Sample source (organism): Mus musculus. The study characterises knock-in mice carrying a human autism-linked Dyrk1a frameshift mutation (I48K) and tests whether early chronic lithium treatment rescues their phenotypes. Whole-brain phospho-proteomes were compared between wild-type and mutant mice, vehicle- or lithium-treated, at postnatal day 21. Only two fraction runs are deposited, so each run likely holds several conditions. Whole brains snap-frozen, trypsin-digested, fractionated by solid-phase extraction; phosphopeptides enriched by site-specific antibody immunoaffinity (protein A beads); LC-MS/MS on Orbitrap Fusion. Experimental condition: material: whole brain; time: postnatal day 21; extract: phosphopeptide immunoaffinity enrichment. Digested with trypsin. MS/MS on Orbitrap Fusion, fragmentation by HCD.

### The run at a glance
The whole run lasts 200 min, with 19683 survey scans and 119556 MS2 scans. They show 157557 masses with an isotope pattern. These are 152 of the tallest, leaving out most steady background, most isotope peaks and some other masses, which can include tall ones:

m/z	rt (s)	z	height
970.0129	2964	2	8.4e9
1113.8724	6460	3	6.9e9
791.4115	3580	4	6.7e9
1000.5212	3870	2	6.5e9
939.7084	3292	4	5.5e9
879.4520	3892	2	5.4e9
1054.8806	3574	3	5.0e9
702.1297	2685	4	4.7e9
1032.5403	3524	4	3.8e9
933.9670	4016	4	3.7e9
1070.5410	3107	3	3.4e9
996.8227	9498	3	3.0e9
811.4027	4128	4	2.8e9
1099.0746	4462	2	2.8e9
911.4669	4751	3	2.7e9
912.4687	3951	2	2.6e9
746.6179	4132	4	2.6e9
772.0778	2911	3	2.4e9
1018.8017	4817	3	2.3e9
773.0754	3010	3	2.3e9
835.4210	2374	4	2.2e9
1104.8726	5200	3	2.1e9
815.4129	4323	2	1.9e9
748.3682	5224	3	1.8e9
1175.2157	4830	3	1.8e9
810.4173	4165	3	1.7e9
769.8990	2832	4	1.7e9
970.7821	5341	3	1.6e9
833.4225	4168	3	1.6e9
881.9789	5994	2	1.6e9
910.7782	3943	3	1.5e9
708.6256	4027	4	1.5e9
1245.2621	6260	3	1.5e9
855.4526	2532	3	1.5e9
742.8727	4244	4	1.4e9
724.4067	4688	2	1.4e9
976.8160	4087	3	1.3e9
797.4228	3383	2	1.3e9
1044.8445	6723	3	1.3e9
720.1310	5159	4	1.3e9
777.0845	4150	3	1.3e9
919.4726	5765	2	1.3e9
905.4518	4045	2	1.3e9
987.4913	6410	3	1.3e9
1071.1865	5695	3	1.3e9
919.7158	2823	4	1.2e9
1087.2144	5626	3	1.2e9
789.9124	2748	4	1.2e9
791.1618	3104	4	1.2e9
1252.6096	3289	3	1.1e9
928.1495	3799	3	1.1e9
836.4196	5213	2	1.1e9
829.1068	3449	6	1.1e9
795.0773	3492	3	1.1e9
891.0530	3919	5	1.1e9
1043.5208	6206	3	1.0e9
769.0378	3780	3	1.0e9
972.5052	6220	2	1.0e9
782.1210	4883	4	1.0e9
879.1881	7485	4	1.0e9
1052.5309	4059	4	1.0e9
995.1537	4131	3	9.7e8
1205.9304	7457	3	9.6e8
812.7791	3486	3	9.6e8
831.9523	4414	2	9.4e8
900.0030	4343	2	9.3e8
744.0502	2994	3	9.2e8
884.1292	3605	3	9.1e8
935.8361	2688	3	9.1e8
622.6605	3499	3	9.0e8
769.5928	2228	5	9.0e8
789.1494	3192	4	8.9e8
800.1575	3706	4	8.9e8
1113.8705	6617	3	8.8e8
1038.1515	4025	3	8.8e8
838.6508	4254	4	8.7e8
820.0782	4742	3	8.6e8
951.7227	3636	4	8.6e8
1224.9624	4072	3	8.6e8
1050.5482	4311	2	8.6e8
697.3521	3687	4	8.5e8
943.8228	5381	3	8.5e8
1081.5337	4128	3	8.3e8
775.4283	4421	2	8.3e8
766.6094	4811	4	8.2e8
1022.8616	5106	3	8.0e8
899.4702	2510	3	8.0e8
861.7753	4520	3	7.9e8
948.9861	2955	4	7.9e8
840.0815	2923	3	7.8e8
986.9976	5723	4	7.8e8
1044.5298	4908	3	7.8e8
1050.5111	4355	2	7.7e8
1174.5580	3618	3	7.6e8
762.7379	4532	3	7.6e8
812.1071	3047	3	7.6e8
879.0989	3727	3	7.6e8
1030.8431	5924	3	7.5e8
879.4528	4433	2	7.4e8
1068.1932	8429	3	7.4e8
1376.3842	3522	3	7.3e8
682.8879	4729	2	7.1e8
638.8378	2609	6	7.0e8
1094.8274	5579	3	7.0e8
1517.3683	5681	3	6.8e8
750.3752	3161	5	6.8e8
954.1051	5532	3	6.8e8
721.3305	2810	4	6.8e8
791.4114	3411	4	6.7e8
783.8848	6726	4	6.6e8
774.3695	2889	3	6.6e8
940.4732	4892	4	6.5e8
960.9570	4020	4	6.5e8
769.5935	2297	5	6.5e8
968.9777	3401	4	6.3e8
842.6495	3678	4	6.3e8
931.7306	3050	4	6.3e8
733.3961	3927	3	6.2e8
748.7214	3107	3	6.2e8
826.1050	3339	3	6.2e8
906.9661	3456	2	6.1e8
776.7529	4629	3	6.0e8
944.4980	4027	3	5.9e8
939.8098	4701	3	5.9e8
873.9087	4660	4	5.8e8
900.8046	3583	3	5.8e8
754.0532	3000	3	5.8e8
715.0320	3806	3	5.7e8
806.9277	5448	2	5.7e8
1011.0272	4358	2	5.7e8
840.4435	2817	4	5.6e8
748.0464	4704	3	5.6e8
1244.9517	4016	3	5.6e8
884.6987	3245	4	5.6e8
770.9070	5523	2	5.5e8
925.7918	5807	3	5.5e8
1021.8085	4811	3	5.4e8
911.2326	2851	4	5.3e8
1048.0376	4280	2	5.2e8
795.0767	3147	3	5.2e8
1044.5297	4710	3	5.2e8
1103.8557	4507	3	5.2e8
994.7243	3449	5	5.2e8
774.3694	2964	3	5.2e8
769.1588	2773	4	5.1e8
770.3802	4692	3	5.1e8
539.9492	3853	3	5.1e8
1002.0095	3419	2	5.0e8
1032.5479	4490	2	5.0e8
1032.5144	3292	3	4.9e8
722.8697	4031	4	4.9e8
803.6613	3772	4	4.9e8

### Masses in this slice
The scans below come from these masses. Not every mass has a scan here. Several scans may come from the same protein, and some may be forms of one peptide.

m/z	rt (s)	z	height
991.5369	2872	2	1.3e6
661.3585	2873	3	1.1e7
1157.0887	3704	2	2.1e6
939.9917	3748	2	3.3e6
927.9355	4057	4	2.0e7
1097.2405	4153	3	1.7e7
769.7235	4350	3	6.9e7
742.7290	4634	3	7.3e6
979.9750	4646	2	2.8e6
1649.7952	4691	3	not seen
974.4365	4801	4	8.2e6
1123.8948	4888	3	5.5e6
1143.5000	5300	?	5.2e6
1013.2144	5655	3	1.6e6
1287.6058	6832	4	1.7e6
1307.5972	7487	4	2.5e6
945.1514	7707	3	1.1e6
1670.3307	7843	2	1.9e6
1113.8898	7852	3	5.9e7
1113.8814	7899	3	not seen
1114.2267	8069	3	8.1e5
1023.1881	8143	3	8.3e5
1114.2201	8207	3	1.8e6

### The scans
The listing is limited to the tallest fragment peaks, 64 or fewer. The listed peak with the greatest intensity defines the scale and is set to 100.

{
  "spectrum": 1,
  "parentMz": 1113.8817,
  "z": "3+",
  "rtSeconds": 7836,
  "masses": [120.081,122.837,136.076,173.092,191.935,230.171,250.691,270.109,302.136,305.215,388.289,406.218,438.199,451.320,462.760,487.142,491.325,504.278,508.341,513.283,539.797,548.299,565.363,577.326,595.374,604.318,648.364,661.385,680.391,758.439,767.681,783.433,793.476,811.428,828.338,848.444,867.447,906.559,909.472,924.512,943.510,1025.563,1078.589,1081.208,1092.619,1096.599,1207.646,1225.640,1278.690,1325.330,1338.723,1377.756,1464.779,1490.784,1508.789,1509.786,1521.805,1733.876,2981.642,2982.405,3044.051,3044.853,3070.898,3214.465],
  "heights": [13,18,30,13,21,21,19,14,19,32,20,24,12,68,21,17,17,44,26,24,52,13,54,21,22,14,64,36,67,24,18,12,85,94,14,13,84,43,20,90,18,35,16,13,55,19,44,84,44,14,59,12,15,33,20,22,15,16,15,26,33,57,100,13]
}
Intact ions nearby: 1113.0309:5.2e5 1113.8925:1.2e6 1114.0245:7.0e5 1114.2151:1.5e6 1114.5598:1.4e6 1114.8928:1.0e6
Top hit: [TMTpro]-TGNAYLTAELST[Phospho]PDGSVADGEILDNK[TMTpro] - 0.75 / [TMTpro]-TGNAYLTAELS[Phospho]TPDGSVADGEILDNK[TMTpro] - 0.25
Localization is not certain.
From: Tripartite motif-containing protein 2 (Trim2, Q9ESN6)
Peak identities, assuming the first:
136.076 → imm. Y
173.092 → int TA
270.109 → int PDG
302.136 → int TAE
305.215 → tag ion
451.320 → y1
565.363 → y2
577.326 → b3
648.364 → b4
680.391 → y3
783.433 → a5
793.476 → y4
811.428 → b5
867.447 → y14++
906.559 → y5
924.512 → b6
1025.563 → b7
1078.589 → b8-H2O
1092.619 → y7
1096.599 → b8
1207.646 → y8
1225.640 → b9
1278.690 → y9
1338.723 → b10
1377.756 → y10
1464.779 → y11
1508.789 → b12-H3PO4
1509.786 → b12-H3PO4 13C
1521.805 → y12
1733.876 → y14

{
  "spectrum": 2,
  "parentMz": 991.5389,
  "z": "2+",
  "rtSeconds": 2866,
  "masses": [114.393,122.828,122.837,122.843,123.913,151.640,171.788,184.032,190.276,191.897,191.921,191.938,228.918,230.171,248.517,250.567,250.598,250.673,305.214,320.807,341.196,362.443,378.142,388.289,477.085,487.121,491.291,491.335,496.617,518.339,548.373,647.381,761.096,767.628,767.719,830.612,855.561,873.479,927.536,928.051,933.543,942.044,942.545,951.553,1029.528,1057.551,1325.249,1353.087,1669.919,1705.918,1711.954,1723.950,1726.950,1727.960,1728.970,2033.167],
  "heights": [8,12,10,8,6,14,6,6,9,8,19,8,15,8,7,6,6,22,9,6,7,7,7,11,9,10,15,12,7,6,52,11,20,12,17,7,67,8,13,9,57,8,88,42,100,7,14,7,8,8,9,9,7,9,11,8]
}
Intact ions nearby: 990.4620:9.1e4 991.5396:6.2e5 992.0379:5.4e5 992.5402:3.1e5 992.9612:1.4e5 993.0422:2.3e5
Top hit: [TMTpro]-GREPESS[Phospho]PPLPK[TMTpro] - 0.80 / [TMTpro]-GREPES[Phospho]SPPLPK[TMTpro] - 0.10
Localization is not certain.
From: PH domain leucine-rich repeat-containing protein phosphatase 2 (Phlpp2, Q8BXA7)
Peak identities, assuming the first:
305.214 → tag ion
518.339 → b2
548.373 → y2
647.381 → b3
855.561 → y5
873.479 → b5
942.545 → p-H3PO4++
1029.528 → b7-H3PO4

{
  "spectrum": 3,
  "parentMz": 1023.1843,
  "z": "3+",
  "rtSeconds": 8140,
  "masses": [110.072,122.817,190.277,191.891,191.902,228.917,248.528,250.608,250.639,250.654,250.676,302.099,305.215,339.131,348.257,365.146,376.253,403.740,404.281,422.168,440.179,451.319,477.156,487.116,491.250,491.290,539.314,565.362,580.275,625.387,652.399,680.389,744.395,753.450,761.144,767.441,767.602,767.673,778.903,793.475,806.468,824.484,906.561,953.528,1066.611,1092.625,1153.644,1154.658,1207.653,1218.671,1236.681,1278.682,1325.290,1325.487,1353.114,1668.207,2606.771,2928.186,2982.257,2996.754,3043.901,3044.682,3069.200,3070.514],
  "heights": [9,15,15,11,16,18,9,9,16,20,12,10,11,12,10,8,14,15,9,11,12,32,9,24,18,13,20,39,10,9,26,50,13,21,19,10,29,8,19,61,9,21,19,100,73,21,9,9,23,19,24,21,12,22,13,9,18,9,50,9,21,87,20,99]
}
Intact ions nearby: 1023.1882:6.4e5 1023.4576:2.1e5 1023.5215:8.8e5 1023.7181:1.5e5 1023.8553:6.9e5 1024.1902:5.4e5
Top hit: [TMTpro]-AYLTAELST[Phospho]PDGSVADGEILDNK[TMTpro] - 0.85 / [TMTpro]-AYLTAELSTPDGS[Phospho]VADGEILDNK[TMTpro] - 0.15
Localization is not certain.
From: Tripartite motif-containing protein 2 (Trim2, Q9ESN6)
Peak identities, assuming the first:
302.099 → int DGE
305.215 → tag ion
348.257 → a1
376.253 → b1
451.319 → y1
539.314 → b2
565.362 → y2
652.399 → b3
680.389 → y3
753.450 → b4
793.475 → y4
806.468 → b5-H2O
824.484 → b5
906.561 → y5
953.528 → b6
1066.611 → b7
1092.625 → y7
1153.644 → b8
1207.653 → y8
1236.681 → b9-H3PO4
1278.682 → y9

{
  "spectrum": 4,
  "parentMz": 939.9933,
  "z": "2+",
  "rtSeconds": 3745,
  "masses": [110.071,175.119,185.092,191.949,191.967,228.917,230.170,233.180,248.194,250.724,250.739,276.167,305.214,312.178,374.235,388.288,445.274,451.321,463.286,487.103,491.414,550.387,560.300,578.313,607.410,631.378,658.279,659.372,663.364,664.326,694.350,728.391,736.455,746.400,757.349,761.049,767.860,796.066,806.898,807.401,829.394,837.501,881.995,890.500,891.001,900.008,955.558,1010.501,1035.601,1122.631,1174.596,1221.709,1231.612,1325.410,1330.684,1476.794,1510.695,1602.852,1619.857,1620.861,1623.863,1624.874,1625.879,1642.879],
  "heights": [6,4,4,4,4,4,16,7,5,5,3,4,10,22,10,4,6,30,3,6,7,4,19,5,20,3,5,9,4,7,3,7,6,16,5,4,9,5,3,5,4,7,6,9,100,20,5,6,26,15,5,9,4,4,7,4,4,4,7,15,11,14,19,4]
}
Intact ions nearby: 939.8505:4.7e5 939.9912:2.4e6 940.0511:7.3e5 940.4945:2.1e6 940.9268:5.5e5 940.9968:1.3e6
Top hit: [TMTpro]-S[Phospho]ADVSPTTEGVK[TMTpro] - 0.99
From: Tripartite motif-containing protein 2 (Trim2, Q9ESN6)
Peak identities:
185.092 → int SP
305.214 → tag ion
445.274 → b2-H3PO4
451.321 → y1
550.387 → y2
560.300 → b3-H3PO4
607.410 → y3
658.279 → b3
659.372 → b4-H3PO4
736.455 → y4
746.400 → b5-H3PO4
757.349 → b4
837.501 → y5
891.001 → p-H3PO4++
1035.601 → y7
1122.631 → y8
1174.596 → b9-H3PO4
1221.709 → y9
1231.612 → b10-H3PO4
1330.684 → b11-H3PO4

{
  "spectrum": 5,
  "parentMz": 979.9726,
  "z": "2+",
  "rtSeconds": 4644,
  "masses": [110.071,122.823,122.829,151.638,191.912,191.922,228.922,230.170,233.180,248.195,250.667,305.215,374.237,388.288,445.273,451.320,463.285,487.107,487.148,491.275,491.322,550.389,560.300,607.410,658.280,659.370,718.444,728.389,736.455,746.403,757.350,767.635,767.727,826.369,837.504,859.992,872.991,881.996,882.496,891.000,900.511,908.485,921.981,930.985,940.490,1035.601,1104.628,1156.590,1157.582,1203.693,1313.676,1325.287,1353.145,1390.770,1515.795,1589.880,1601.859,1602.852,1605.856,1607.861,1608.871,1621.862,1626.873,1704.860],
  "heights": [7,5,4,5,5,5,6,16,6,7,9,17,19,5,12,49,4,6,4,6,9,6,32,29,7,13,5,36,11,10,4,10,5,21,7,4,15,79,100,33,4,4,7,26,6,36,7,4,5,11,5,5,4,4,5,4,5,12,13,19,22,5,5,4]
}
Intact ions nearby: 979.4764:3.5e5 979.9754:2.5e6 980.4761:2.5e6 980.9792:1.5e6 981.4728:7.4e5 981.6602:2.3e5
Against scan 4, the neutral mass is about 79.96 Da heavier. Recurring here: that scan's b3, b4, y1, y2, y3, y4, y5 and y7.
Top hit: [TMTpro]-S[Phospho]ADVS[Phospho]PTTEGVK[TMTpro] - 0.99
From: Tripartite motif-containing protein 2 (Trim2, Q9ESN6)
Peak identities:
305.215 → tag ion
445.273 → b2-H3PO4
451.320 → y1
550.389 → y2
560.300 → b3-H3PO4
607.410 → y3
658.280 → b3
659.370 → b4-H3PO4
718.444 → y4-H2O
736.455 → y4
757.350 → b4
826.369 → b5-H3PO4
837.504 → y5
930.985 → p-H3PO4++
1035.601 → y7
1104.628 → y8-H3PO4
1203.693 → y9-H3PO4

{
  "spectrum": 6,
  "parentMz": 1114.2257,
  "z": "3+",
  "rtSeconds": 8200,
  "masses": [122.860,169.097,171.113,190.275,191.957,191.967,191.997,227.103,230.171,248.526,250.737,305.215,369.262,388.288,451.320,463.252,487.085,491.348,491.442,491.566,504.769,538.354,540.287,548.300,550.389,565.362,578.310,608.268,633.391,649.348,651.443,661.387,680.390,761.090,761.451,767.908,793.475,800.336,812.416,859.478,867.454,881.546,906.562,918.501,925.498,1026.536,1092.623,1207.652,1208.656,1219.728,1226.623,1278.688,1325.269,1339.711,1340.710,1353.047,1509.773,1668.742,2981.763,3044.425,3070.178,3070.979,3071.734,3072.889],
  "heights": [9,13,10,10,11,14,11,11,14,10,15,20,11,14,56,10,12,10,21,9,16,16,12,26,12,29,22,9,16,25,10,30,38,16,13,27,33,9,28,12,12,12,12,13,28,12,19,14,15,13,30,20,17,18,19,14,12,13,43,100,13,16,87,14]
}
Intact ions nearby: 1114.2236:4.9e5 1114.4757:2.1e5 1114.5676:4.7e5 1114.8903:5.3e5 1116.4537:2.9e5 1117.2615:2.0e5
Relative to scan 3, this peptide measures about 273.12 Da heavier. Shared peaks include that scan's y1, y2, y3, y4, y5, y7, y8 and y9. Shifted by that mass: scan 3's b7 to 1339.711 (b10 here).
Top hit: [TMTpro]-TGN[Deamidated]AYLTAELSTPDGS[Phospho]VADGEILDNK[TMTpro] - 0.90
From: Tripartite motif-containing protein 2 (Trim2, Q9ESN6)
Peak identities:
305.215 → tag ion
451.320 → y1
565.362 → y2
578.310 → b3
649.348 → b4
680.390 → y3
793.475 → y4
812.416 → b5
906.562 → y5
925.498 → b6
1026.536 → b7
1092.623 → y7
1207.652 → y8
1208.656 → y8 13C
1226.623 → b9
1278.688 → y9
1339.711 → b10
1340.710 → b10 13C
1509.773 → b12-H2O

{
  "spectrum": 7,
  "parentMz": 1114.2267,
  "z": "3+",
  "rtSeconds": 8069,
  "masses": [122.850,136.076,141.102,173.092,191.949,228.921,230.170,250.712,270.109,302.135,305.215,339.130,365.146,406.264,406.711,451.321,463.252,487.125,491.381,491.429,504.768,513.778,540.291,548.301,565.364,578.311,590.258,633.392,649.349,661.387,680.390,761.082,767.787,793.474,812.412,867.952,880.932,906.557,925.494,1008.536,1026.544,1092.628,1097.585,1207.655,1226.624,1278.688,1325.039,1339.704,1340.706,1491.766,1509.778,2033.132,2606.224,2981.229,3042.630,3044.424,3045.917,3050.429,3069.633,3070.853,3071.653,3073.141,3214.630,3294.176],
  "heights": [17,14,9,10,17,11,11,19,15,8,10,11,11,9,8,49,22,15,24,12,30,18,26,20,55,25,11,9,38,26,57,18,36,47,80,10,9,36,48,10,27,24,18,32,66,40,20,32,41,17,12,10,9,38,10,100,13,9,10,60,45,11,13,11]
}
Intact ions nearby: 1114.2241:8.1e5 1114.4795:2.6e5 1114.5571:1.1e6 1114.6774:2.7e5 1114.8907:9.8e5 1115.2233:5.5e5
The same precursor as scan 6, but 2 min earlier. A modification may sit on another residue here, which would move the fragments between the two sites. Recurring here: scan 6's y1, y2, y3, y4, y5, y7, y8 and y9.
Top hit: [TMTpro]-TGN[Deamidated]AY[Phospho]LTAELSTPDGSVADGEILDNK[TMTpro] - 0.90
From: Tripartite motif-containing protein 2 (Trim2, Q9ESN6)
Peak identities:
136.076 → imm. Y
270.109 → int PDG
302.135 → int TAE
305.215 → tag ion
406.264 → b1
451.321 → y1
487.125 → int GN[Deamidated]AY[Phospho]
565.364 → y2
578.311 → b3
649.349 → b4
680.390 → y3
793.474 → y4
906.557 → y5
1092.628 → y7
1207.655 → y8
1278.688 → y9

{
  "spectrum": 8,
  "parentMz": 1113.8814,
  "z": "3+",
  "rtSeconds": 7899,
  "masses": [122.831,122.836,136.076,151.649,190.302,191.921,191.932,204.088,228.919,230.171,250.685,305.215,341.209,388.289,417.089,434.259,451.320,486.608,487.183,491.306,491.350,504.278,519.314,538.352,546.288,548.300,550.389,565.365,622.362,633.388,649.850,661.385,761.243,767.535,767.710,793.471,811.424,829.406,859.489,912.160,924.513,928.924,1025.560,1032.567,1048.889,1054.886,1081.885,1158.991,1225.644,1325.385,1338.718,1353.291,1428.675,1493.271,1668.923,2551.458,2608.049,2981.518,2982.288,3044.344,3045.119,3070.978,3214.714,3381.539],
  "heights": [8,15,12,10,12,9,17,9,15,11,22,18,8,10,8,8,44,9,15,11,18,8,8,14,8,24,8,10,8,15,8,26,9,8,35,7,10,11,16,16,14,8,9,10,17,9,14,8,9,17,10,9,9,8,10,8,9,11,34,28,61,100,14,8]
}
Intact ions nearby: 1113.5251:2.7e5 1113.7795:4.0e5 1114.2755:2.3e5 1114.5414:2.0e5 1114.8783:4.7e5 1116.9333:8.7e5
Top hit: [TMTpro]-TGNAYLTAELST[Phospho]PDGSVADGEILDNK[TMTpro] - 0.45 / [TMTpro]-TGNAYLTAELS[Phospho]TPDGSVADGEILDNK[TMTpro] - 0.25 / [TMTpro]-TGNAYLTAELSTPDGS[Phospho]VADGEILDNK[TMTpro] - 0.20
Localization is not certain.
From: Tripartite motif-containing protein 2 (Trim2, Q9ESN6)
Peak identities, assuming the first:
136.076 → imm. Y
305.215 → tag ion
451.320 → y1
565.365 → y2
793.471 → y4
811.424 → b5
924.513 → b6
1025.560 → b7
1225.644 → b9
1338.718 → b10

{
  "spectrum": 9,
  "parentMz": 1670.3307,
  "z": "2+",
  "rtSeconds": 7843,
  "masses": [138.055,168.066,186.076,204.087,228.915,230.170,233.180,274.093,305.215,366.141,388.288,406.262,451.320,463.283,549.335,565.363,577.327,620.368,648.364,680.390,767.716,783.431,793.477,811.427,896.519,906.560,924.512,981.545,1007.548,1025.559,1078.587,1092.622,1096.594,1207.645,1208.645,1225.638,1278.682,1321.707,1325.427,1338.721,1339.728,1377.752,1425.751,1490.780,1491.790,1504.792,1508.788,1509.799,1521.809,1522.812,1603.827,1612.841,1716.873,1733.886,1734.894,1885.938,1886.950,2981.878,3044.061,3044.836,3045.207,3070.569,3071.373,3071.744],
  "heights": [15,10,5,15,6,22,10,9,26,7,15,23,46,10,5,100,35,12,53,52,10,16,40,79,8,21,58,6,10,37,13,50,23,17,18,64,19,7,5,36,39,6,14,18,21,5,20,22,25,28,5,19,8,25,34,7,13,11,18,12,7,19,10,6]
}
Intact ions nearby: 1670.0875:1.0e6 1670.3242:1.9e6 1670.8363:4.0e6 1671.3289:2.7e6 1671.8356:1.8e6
Against scan 6, this peptide measures about 1.01 Da lighter. The peaks in common include that scan's y1, y2, y3, y4, y5, y7, y8 and y9. Shifted by that mass: scan 6's b5 to 811.427, b9 to 1225.638, b10 to 1338.721.
Top hit: [TMTpro]-TGNAYLTAELST[Phospho]PDGSVADGEILDNK[TMTpro] - 0.98
From: Tripartite motif-containing protein 2 (Trim2, Q9ESN6)
Peak identities:
305.215 → tag ion
406.262 → b1
451.320 → y1
463.283 → b2
549.335 → a3
565.363 → y2
577.327 → b3
620.368 → a4
648.364 → b4
680.390 → y3
783.431 → a5
793.477 → y4
811.427 → b5
896.519 → a6
906.560 → y5
924.512 → b6
1007.548 → b7-H2O
1025.559 → b7
1078.587 → b8-H2O
1092.622 → y7
1096.594 → b8
1207.645 → y8
1208.645 → y8 13C
1225.638 → b9
1278.682 → y9
1321.707 → b10-NH3
1338.721 → b10
1339.728 → b10 13C
1377.752 → y10
1425.751 → b11
1504.792 → y12-NH3
1508.788 → b12-H3PO4
1509.799 → b12-H3PO4 13C
1521.809 → y12
1522.812 → y12 13C
1716.873 → y14-NH3
1733.886 → y14
1734.894 → y14 13C

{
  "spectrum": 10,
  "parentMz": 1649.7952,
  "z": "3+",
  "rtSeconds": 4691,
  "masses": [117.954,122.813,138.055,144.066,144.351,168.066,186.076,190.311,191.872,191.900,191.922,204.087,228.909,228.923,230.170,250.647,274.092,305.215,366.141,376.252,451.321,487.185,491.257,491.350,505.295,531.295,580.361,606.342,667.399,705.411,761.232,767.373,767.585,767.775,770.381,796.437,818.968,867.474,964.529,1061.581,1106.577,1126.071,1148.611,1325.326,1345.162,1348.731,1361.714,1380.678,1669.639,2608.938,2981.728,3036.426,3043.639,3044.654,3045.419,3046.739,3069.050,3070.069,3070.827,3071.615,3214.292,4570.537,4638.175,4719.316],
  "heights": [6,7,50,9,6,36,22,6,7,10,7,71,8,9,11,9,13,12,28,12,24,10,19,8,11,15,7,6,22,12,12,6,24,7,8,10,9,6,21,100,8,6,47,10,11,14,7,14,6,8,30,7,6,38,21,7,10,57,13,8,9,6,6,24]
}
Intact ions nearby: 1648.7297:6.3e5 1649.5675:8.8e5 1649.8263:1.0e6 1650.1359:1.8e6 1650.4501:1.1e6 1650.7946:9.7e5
Top hit: [TMTpro]-AETVSQSQK[TMTpro]S[Phospho]PVSNYSEC[Carbamidomethyl]DAPGNSNSSVSISPPAESEK[TMTpro] - 0.35 / [TMTpro]-AETVS[Phospho]QSQK[TMTpro]SPVSNYSEC[Carbamidomethyl]DAPGNSNSSVSISPPAESEK[TMTpro] - 0.25 / [TMTpro]-AETVSQS[Phospho]QK[TMTpro]SPVSNYSEC[Carbamidomethyl]DAPGNSNSSVSISPPAESEK[TMTpro] - 0.15
Localization is not certain.
From: MKIAA3013 protein (Scaf11, Q6ZPE9), if the peptide is right
Peak identities, assuming the first:
305.215 → tag ion
376.252 → b1
451.321 → y1
505.295 → b2
531.295 → y7++
580.361 → y2
606.342 → b3
667.399 → y3
705.411 → b4
796.437 → y4
818.968 → b10-H3PO4++
867.474 → y5
964.529 → y6
1061.581 → y7
1148.611 → y8
1348.731 → y10

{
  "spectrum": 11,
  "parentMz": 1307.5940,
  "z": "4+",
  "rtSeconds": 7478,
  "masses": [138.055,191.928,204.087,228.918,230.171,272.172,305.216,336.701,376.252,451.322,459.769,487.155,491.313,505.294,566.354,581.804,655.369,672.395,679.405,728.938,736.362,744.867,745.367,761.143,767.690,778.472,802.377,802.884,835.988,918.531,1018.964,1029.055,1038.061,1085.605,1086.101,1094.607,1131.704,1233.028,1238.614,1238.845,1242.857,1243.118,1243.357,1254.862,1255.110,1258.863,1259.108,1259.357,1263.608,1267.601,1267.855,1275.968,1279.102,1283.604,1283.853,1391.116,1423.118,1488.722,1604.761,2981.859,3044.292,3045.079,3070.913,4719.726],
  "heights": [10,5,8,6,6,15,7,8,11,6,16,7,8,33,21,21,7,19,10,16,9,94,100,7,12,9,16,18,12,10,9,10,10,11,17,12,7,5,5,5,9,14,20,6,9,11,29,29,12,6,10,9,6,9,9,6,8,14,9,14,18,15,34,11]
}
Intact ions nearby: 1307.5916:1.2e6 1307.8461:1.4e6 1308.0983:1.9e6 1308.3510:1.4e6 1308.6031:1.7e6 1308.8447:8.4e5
Top hit: [TMTpro]-AEPPK[TMTpro]PEVVDSTESIPVS[Phospho]DEDS[Phospho]DAM[Oxidation]VDDPNDEDFVPFRPR - 0.40 / [TMTpro]-AEPPK[TMTpro]PEVVDS[Phospho]TESIPVSDEDS[Phospho]DAM[Oxidation]VDDPNDEDFVPFRPR - 0.10 / [TMTpro]-AEPPK[TMTpro]PEVVDS[Phospho]TESIPVS[Phospho]DEDSDAM[Oxidation]VDDPNDEDFVPFRPR - 0.10 / [TMTpro]-AEPPK[TMTpro]PEVVDSTES[Phospho]IPVSDEDS[Phospho]DAM[Oxidation]VDDPNDEDFVPFRPR - 0.10
Localization is not certain.
From: Zinc finger MYM-type protein 3 (Zmym3, Q9JLM4), if the peptide is right
Peak identities, assuming the first:
272.172 → y2
305.216 → tag ion
336.701 → y5++
376.252 → b1
459.769 → y7++
505.294 → b2
566.354 → b5++
581.804 → y9++
655.369 → y5-NH3
672.395 → y5
679.405 → b7++
728.938 → b8++
744.867 → y12++
745.367 → y12++ 13C
778.472 → b9++
802.377 → y13++
802.884 → y13++ 13C
835.988 → b10++
918.531 → y7
1029.055 → b14-H2O++
1038.061 → b14++
1085.605 → b15-H2O++
1086.101 → b15-NH3++
1094.607 → b15++
1131.704 → b5
1488.722 → y12

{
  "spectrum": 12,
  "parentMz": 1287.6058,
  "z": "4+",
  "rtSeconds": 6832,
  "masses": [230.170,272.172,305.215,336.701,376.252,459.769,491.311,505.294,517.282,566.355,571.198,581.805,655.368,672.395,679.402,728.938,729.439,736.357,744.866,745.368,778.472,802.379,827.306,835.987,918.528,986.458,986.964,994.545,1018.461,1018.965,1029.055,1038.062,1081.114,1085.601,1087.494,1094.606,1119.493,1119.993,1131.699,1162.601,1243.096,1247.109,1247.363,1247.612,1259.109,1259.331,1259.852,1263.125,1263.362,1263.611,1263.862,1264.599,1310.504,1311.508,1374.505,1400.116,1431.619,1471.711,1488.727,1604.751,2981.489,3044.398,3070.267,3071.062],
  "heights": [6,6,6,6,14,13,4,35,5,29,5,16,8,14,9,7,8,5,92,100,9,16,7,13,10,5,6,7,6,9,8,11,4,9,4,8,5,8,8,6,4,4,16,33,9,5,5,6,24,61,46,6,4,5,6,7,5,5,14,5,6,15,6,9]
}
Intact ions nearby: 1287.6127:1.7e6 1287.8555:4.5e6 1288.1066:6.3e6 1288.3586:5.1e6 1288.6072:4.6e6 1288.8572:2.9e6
Top hit: [TMTpro]-AEPPK[TMTpro]PEVVDSTESIPVS[Phospho]DEDSDAM[Oxidation]VDDPNDEDFVPFRPR - 0.75 / [TMTpro]-AEPPK[TMTpro]PEVVDSTES[Phospho]IPVSDEDSDAM[Oxidation]VDDPNDEDFVPFRPR - 0.05
Localization is not certain.
From: Zinc finger MYM-type protein 3 (Zmym3, Q9JLM4), if the peptide is right
Peak identities, assuming the first:
272.172 → y2
305.215 → tag ion
336.701 → y5++
376.252 → b1
459.769 → y7++
505.294 → b2
517.282 → y8++
566.355 → b5++
571.198 → int PNDED
581.805 → y9++
655.368 → y5-NH3
672.395 → y5
679.402 → b7++
728.938 → b8++
729.439 → b8++ 13C
736.357 → y12-NH3++
744.866 → y12++
745.368 → y12++ 13C
778.472 → b9++
802.379 → y13++
835.987 → b10++
918.528 → y7
986.458 → y17-CH4SO++
986.964 → y17-CH4SO++ 13C
994.545 → b13++
1018.461 → y17++
1018.965 → y17++ 13C
1029.055 → b14-H2O++
1038.062 → b14++
1085.601 → b15-H2O++
1087.494 → y19-CH4SO++
1094.606 → b15++
1119.493 → y19++
1119.993 → y19++ 13C
1131.699 → b5
1162.601 → y9
1431.619 → y25-H3PO4++
1471.711 → y12-NH3
1488.727 → y12

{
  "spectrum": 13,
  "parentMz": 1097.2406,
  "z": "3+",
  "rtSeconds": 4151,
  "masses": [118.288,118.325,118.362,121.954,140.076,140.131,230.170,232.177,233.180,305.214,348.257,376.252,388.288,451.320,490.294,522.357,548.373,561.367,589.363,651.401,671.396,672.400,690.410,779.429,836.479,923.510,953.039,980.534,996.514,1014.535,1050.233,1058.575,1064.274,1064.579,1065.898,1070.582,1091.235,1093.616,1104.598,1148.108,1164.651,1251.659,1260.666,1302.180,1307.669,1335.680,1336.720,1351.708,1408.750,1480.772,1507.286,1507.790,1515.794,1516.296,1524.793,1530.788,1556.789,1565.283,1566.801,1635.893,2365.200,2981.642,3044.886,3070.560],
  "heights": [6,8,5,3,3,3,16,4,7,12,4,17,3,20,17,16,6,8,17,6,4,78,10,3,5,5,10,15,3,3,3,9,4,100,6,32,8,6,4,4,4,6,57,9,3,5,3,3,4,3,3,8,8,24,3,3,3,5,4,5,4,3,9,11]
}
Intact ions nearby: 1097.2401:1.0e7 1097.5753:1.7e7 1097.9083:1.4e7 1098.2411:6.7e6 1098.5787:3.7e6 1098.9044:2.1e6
Top hit: [TMTpro]-ANVT[Phospho]PQSSSELRPTTTAALGSGQEAK[TMTpro] - 0.70 / [TMTpro]-ANVTPQS[Phospho]SSELRPTTTAALGSGQEAK[TMTpro] - 0.25
Localization is not certain.
From: 1-phosphatidylinositol 4,5-bisphosphate phosphodiesterase (Plcb4, Q91UZ1)
Peak identities, assuming the first:
305.214 → tag ion
348.257 → a1
376.252 → b1
451.320 → y1
490.294 → b2
522.357 → y2
561.367 → a3
589.363 → b3
651.401 → y3
672.400 → b4-H3PO4
836.479 → y5
923.510 → y6
953.039 → y16++
980.534 → y7
1014.535 → b17-H3PO4++
1064.579 → p-H3PO4+++
1091.235 → p-H2O+++
1093.616 → y8
1104.598 → y19++
1148.108 → y20++
1164.651 → y9
1251.659 → y22-H2O++
1260.666 → y22++
1302.180 → y23-H3PO4++
1335.680 → b24-H3PO4++
1351.708 → y24-H3PO4++
1408.750 → y25-H3PO4++
1635.893 → y14

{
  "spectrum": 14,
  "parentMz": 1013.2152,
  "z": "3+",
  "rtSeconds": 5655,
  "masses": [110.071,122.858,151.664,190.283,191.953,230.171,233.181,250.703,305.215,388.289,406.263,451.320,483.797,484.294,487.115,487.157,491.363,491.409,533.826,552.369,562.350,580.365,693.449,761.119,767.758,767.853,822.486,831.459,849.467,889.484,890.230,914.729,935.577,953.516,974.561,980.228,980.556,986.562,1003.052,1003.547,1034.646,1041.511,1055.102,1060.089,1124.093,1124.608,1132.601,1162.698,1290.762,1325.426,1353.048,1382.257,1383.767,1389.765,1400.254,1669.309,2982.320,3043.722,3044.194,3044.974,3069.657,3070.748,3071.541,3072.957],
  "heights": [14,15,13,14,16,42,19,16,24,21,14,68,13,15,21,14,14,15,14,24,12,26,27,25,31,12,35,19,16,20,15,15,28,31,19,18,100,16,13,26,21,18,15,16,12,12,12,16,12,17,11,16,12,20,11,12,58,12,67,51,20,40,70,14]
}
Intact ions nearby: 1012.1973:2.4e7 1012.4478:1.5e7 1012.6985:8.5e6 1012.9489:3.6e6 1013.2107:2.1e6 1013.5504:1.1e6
Top hit: [TMTpro]-TQS[Phospho]LDEEQK[TMTpro]QQVLELEK[TMTpro] - 0.95
From: Family with sequence similarity 184, member A (Fam184a, E9PW83)
Peak identities:
305.215 → tag ion
406.263 → b1
451.320 → y1
562.350 → y2-H2O
580.365 → y2
693.449 → y3
822.486 → y4
831.459 → b5-H3PO4
889.484 → b10-H3PO4++
935.577 → y5
953.516 → b11-H3PO4++
980.556 → p-H3PO4+++
1003.052 → b12-H3PO4++
1003.547 → b12-H3PO4++ 13C
1034.646 → y6
1055.102 → y12++
1162.698 → y7
1290.762 → y8

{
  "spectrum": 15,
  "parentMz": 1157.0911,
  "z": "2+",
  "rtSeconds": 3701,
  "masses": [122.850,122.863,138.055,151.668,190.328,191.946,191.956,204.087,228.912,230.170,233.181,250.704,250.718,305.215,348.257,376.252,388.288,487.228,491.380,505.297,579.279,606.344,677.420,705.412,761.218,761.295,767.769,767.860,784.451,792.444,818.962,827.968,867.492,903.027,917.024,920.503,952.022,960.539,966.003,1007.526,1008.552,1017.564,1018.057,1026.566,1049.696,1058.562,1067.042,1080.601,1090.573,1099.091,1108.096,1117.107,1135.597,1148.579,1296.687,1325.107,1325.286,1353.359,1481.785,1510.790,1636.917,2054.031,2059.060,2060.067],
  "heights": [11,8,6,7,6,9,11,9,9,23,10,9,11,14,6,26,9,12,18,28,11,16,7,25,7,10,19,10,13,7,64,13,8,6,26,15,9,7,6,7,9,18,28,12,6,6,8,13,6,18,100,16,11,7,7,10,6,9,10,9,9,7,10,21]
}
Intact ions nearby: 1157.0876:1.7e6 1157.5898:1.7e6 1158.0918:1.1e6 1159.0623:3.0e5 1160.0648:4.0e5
Top hit: [TMTpro]-AETVSQSQK[TMTpro]S[Phospho]PVSNY - 0.99
From: MKIAA3013 protein (Scaf11, Q6ZPE9)
Peak identities:
305.215 → tag ion
348.257 → a1
376.252 → b1
505.297 → b2
579.279 → y5
606.344 → b3
677.420 → a4
705.412 → b4
784.451 → b9++
792.444 → b5
818.962 → b10-H3PO4++
867.492 → b11-H3PO4++
917.024 → b12-H3PO4++
920.503 → b6
960.539 → b13-H3PO4++
966.003 → b12++
1007.526 → b7
1017.564 → b14-H3PO4++
1018.057 → b14-H3PO4++ 13C
1080.601 → y7-H3PO4
1108.096 → p-H3PO4++
1135.597 → b8
1148.579 → p-NH3++
1510.790 → y11-H3PO4
1636.917 → b10-H3PO4

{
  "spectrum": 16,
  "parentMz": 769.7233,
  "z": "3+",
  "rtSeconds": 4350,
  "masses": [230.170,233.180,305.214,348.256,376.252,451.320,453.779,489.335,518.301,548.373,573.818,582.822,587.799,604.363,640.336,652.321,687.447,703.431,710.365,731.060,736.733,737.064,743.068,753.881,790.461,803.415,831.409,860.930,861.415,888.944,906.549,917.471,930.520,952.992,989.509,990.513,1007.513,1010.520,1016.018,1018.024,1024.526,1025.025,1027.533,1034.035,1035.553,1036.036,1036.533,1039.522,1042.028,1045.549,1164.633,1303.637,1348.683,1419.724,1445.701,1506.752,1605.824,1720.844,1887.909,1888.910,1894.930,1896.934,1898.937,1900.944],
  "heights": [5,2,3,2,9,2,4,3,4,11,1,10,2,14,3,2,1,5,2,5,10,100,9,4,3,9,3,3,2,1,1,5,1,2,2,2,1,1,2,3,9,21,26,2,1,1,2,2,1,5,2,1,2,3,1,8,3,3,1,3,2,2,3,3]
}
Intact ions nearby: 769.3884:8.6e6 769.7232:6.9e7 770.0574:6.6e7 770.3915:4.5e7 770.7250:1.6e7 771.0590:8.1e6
Top hit: [TMTpro]-ALDVSAS[Phospho]DEEMARPK[TMTpro] - 0.99
From: Acylamino-acid-releasing enzyme (Apeh, Q8R146)
Peak identities:
305.214 → tag ion
348.256 → a1
376.252 → b1
451.320 → y1
453.779 → y5++
489.335 → b2
518.301 → y6++
548.373 → y2
573.818 → y7-H2O++
582.822 → y7++
604.363 → b3
640.336 → y8++
687.447 → y3-NH3
703.431 → b4
710.365 → y10-H3PO4++
737.064 → p-H3PO4+++
753.881 → y11-H3PO4++
790.461 → b5
803.415 → y12-H3PO4++
831.409 → b13-H3PO4++
860.930 → y13-H3PO4++
906.549 → y5
917.471 → y14-H3PO4++
930.520 → b7-H3PO4
1045.549 → b8-H3PO4
1164.633 → y7
1303.637 → b10-H3PO4
1348.683 → y9-H3PO4
1419.724 → y10-H3PO4
1506.752 → y11-H3PO4
1605.824 → y12-H3PO4
1720.844 → y13-H3PO4

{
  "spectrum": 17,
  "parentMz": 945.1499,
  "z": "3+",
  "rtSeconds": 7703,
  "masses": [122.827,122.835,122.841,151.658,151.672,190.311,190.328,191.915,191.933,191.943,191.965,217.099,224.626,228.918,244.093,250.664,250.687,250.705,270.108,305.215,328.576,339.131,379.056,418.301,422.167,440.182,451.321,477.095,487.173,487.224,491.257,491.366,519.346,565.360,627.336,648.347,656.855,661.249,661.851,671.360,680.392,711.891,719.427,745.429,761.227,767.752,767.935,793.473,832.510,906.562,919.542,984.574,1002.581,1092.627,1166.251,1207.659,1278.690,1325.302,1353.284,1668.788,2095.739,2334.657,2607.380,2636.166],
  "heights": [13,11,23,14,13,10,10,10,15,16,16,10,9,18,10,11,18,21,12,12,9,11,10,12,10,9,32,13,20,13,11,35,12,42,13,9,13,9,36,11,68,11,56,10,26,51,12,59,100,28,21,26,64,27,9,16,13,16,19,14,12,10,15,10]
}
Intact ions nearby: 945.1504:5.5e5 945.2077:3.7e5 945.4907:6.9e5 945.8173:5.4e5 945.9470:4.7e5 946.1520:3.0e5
Compared with scan 3, this peptide measures about 234.10 Da lighter. Recurring here: that scan's y1, y2, y3, y4, y5, y7, y8 and y9. Moved by the same mass: scan 3's b3 to 418.301 (b1 here), b4 to 519.346 (b2 here), b6 to 719.427 (b4 here), b7 to 832.510 (b5 here), b8 to 919.542 (b6 here).
Top hit: [TMTpro]-LTAELST[Phospho]PDGSVADGEILDNK[TMTpro] - 0.90 / [TMTpro]-LTAELSTPDGS[Phospho]VADGEILDNK[TMTpro] - 0.10
Localization is not certain.
From: Tripartite motif-containing protein 2 (Trim2, Q9ESN6)
Peak identities, assuming the first:
244.093 → int ADG
270.108 → int PDG
305.215 → tag ion
418.301 → b1
451.321 → y1
519.346 → b2
565.360 → y2
680.392 → y3
719.427 → b4
793.473 → y4
832.510 → b5
906.562 → y5
919.542 → b6
1002.581 → b7-H3PO4
1092.627 → y7
1207.659 → y8
1278.690 → y9

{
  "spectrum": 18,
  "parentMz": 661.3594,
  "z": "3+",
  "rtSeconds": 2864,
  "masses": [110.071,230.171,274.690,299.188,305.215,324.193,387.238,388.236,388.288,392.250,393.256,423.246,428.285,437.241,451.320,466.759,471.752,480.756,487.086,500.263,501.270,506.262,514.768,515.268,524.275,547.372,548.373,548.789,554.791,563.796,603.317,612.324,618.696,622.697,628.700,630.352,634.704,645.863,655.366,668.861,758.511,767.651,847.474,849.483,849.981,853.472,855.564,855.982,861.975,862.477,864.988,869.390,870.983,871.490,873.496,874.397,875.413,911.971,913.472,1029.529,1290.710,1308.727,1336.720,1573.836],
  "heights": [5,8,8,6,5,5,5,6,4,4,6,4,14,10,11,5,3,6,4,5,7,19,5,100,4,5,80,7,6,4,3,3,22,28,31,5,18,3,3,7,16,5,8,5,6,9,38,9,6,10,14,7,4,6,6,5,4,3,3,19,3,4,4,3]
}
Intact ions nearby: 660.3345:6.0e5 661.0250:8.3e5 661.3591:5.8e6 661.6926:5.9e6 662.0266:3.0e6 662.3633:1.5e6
Top hit: [TMTpro]-GREPESS[Phospho]PPLPK[TMTpro] - 0.80 / [TMTpro]-GREPES[Phospho]SPPLPK[TMTpro] - 0.20
Localization is not certain.
From: PH domain leucine-rich repeat-containing protein phosphatase 2 (Phlpp2, Q8BXA7)
Peak identities, assuming the first:
274.690 → y2++
305.215 → tag ion
324.193 → b3++
428.285 → y5++
437.241 → b5++
451.320 → y1
471.752 → b6-H2O++
480.756 → b6++
515.268 → b7-H3PO4++
548.373 → y2
563.796 → b8-H3PO4++
612.324 → b9-H3PO4++
628.700 → p-H3PO4+++
630.352 → b3-NH3
668.861 → b10-H3PO4++
758.511 → y4
855.564 → y5
1029.529 → b7-H3PO4
1336.720 → b10-H3PO4

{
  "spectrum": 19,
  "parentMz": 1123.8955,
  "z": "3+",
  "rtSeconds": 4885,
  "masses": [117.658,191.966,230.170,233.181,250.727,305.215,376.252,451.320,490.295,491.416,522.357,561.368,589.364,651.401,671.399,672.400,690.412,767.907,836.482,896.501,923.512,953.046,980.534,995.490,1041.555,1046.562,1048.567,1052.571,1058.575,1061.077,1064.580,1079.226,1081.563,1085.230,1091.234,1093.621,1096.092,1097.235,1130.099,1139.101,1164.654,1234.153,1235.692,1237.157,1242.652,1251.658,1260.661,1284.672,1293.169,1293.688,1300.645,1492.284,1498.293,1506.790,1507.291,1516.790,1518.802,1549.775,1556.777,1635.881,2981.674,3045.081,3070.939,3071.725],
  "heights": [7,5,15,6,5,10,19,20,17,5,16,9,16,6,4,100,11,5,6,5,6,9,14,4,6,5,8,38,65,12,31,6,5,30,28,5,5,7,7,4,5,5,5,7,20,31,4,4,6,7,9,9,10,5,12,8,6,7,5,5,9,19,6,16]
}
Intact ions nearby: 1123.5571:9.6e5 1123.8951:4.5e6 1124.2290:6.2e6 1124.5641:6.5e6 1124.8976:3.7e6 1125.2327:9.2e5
Top hit: [TMTpro]-ANVT[Phospho]PQSS[Phospho]SELRPTTTAALGSGQEAK[TMTpro] - 0.65 / [TMTpro]-ANVT[Phospho]PQS[Phospho]SSELRPTTTAALGSGQEAK[TMTpro] - 0.30
Localization is not certain.
From: 1-phosphatidylinositol 4,5-bisphosphate phosphodiesterase (Plcb4, Q91UZ1)
Peak identities, assuming the first:
305.215 → tag ion
376.252 → b1
451.320 → y1
490.295 → b2
522.357 → y2
561.368 → a3
589.364 → b3
651.401 → y3
672.400 → b4-H3PO4
836.482 → y5
896.501 → y15++
923.512 → y6
953.046 → y16++
980.534 → y7
995.490 → b6
1052.571 → y18-NH3++
1061.077 → y18++
1091.234 → p-H3PO4+++
1093.621 → y8
1139.101 → y20-H3PO4++
1164.654 → y9
1235.692 → y10
1251.658 → y22-H3PO4++
1300.645 → y22++
1635.881 → y14

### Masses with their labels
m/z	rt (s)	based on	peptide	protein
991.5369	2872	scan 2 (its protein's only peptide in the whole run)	[TMTpro]-GREPESS[Phospho]PPLPK[TMTpro] (site uncertain)	Phlpp2 (rests on one peptide)
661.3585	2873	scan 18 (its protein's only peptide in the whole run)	[TMTpro]-GREPESS[Phospho]PPLPK[TMTpro] (site uncertain)	Phlpp2 (rests on one peptide)
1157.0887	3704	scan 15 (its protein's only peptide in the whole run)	[TMTpro]-AETVSQSQK[TMTpro]S[Phospho]PVSNY	Scaf11 (rests on one peptide)
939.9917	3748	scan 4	[TMTpro]-S[Phospho]ADVSPTTEGVK[TMTpro]	Trim2
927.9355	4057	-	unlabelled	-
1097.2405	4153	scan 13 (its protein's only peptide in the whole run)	[TMTpro]-ANVT[Phospho]PQSSSELRPTTTAALGSGQEAK[TMTpro] (site uncertain)	Plcb4 (rests on one peptide)
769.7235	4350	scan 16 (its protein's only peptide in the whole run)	[TMTpro]-ALDVSAS[Phospho]DEEMARPK[TMTpro]	Apeh (rests on one peptide)
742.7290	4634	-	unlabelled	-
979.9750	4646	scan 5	[TMTpro]-S[Phospho]ADVS[Phospho]PTTEGVK[TMTpro]	Trim2
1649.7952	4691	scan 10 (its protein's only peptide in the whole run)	[TMTpro]-AETVSQSQK[TMTpro]S[Phospho]PVSNYSEC[Carbamidomethyl]DAPGNSNSSVSISPPAESEK[TMTpro] (only a guess)	Scaf11, if the peptide is right (rests on one peptide)
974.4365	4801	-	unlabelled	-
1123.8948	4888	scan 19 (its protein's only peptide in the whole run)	[TMTpro]-ANVT[Phospho]PQSS[Phospho]SELRPTTTAALGSGQEAK[TMTpro] (site uncertain)	Plcb4 (rests on one peptide)
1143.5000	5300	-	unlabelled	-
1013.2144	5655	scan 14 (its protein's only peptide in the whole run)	[TMTpro]-TQS[Phospho]LDEEQK[TMTpro]QQVLELEK[TMTpro]	Fam184a (rests on one peptide)
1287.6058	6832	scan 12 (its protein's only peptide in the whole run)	[TMTpro]-AEPPK[TMTpro]PEVVDSTESIPVS[Phospho]DEDSDAM[Oxidation]VDDPNDEDFVPFRPR (uncertain)	Zmym3, if the peptide is right (rests on one peptide)
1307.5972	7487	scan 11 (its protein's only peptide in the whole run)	[TMTpro]-AEPPK[TMTpro]PEVVDSTESIPVS[Phospho]DEDS[Phospho]DAM[Oxidation]VDDPNDEDFVPFRPR (only a guess)	Zmym3, if the peptide is right (rests on one peptide)
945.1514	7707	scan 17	[TMTpro]-LTAELST[Phospho]PDGSVADGEILDNK[TMTpro] (site uncertain)	Trim2
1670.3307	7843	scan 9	[TMTpro]-TGNAYLTAELST[Phospho]PDGSVADGEILDNK[TMTpro]	Trim2
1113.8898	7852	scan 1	[TMTpro]-TGNAYLTAELST[Phospho]PDGSVADGEILDNK[TMTpro] (site uncertain)	Trim2
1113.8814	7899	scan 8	[TMTpro]-TGNAYLTAELST[Phospho]PDGSVADGEILDNK[TMTpro] (site uncertain)	Trim2
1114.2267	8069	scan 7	[TMTpro]-TGN[Deamidated]AY[Phospho]LTAELSTPDGSVADGEILDNK[TMTpro]	Trim2
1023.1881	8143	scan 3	[TMTpro]-AYLTAELST[Phospho]PDGSVADGEILDNK[TMTpro] (site uncertain)	Trim2
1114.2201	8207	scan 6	[TMTpro]-TGN[Deamidated]AYLTAELSTPDGS[Phospho]VADGEILDNK[TMTpro]	Trim2

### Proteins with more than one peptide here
- Scans 1, 3, 4, 5, 6, 7, 8, 9 and 17: 4 peptides of Tripartite motif-containing protein 2 (Trim2, Q9ESN6). These scans cover residues 360-385 and 424-435 of its 744 residues.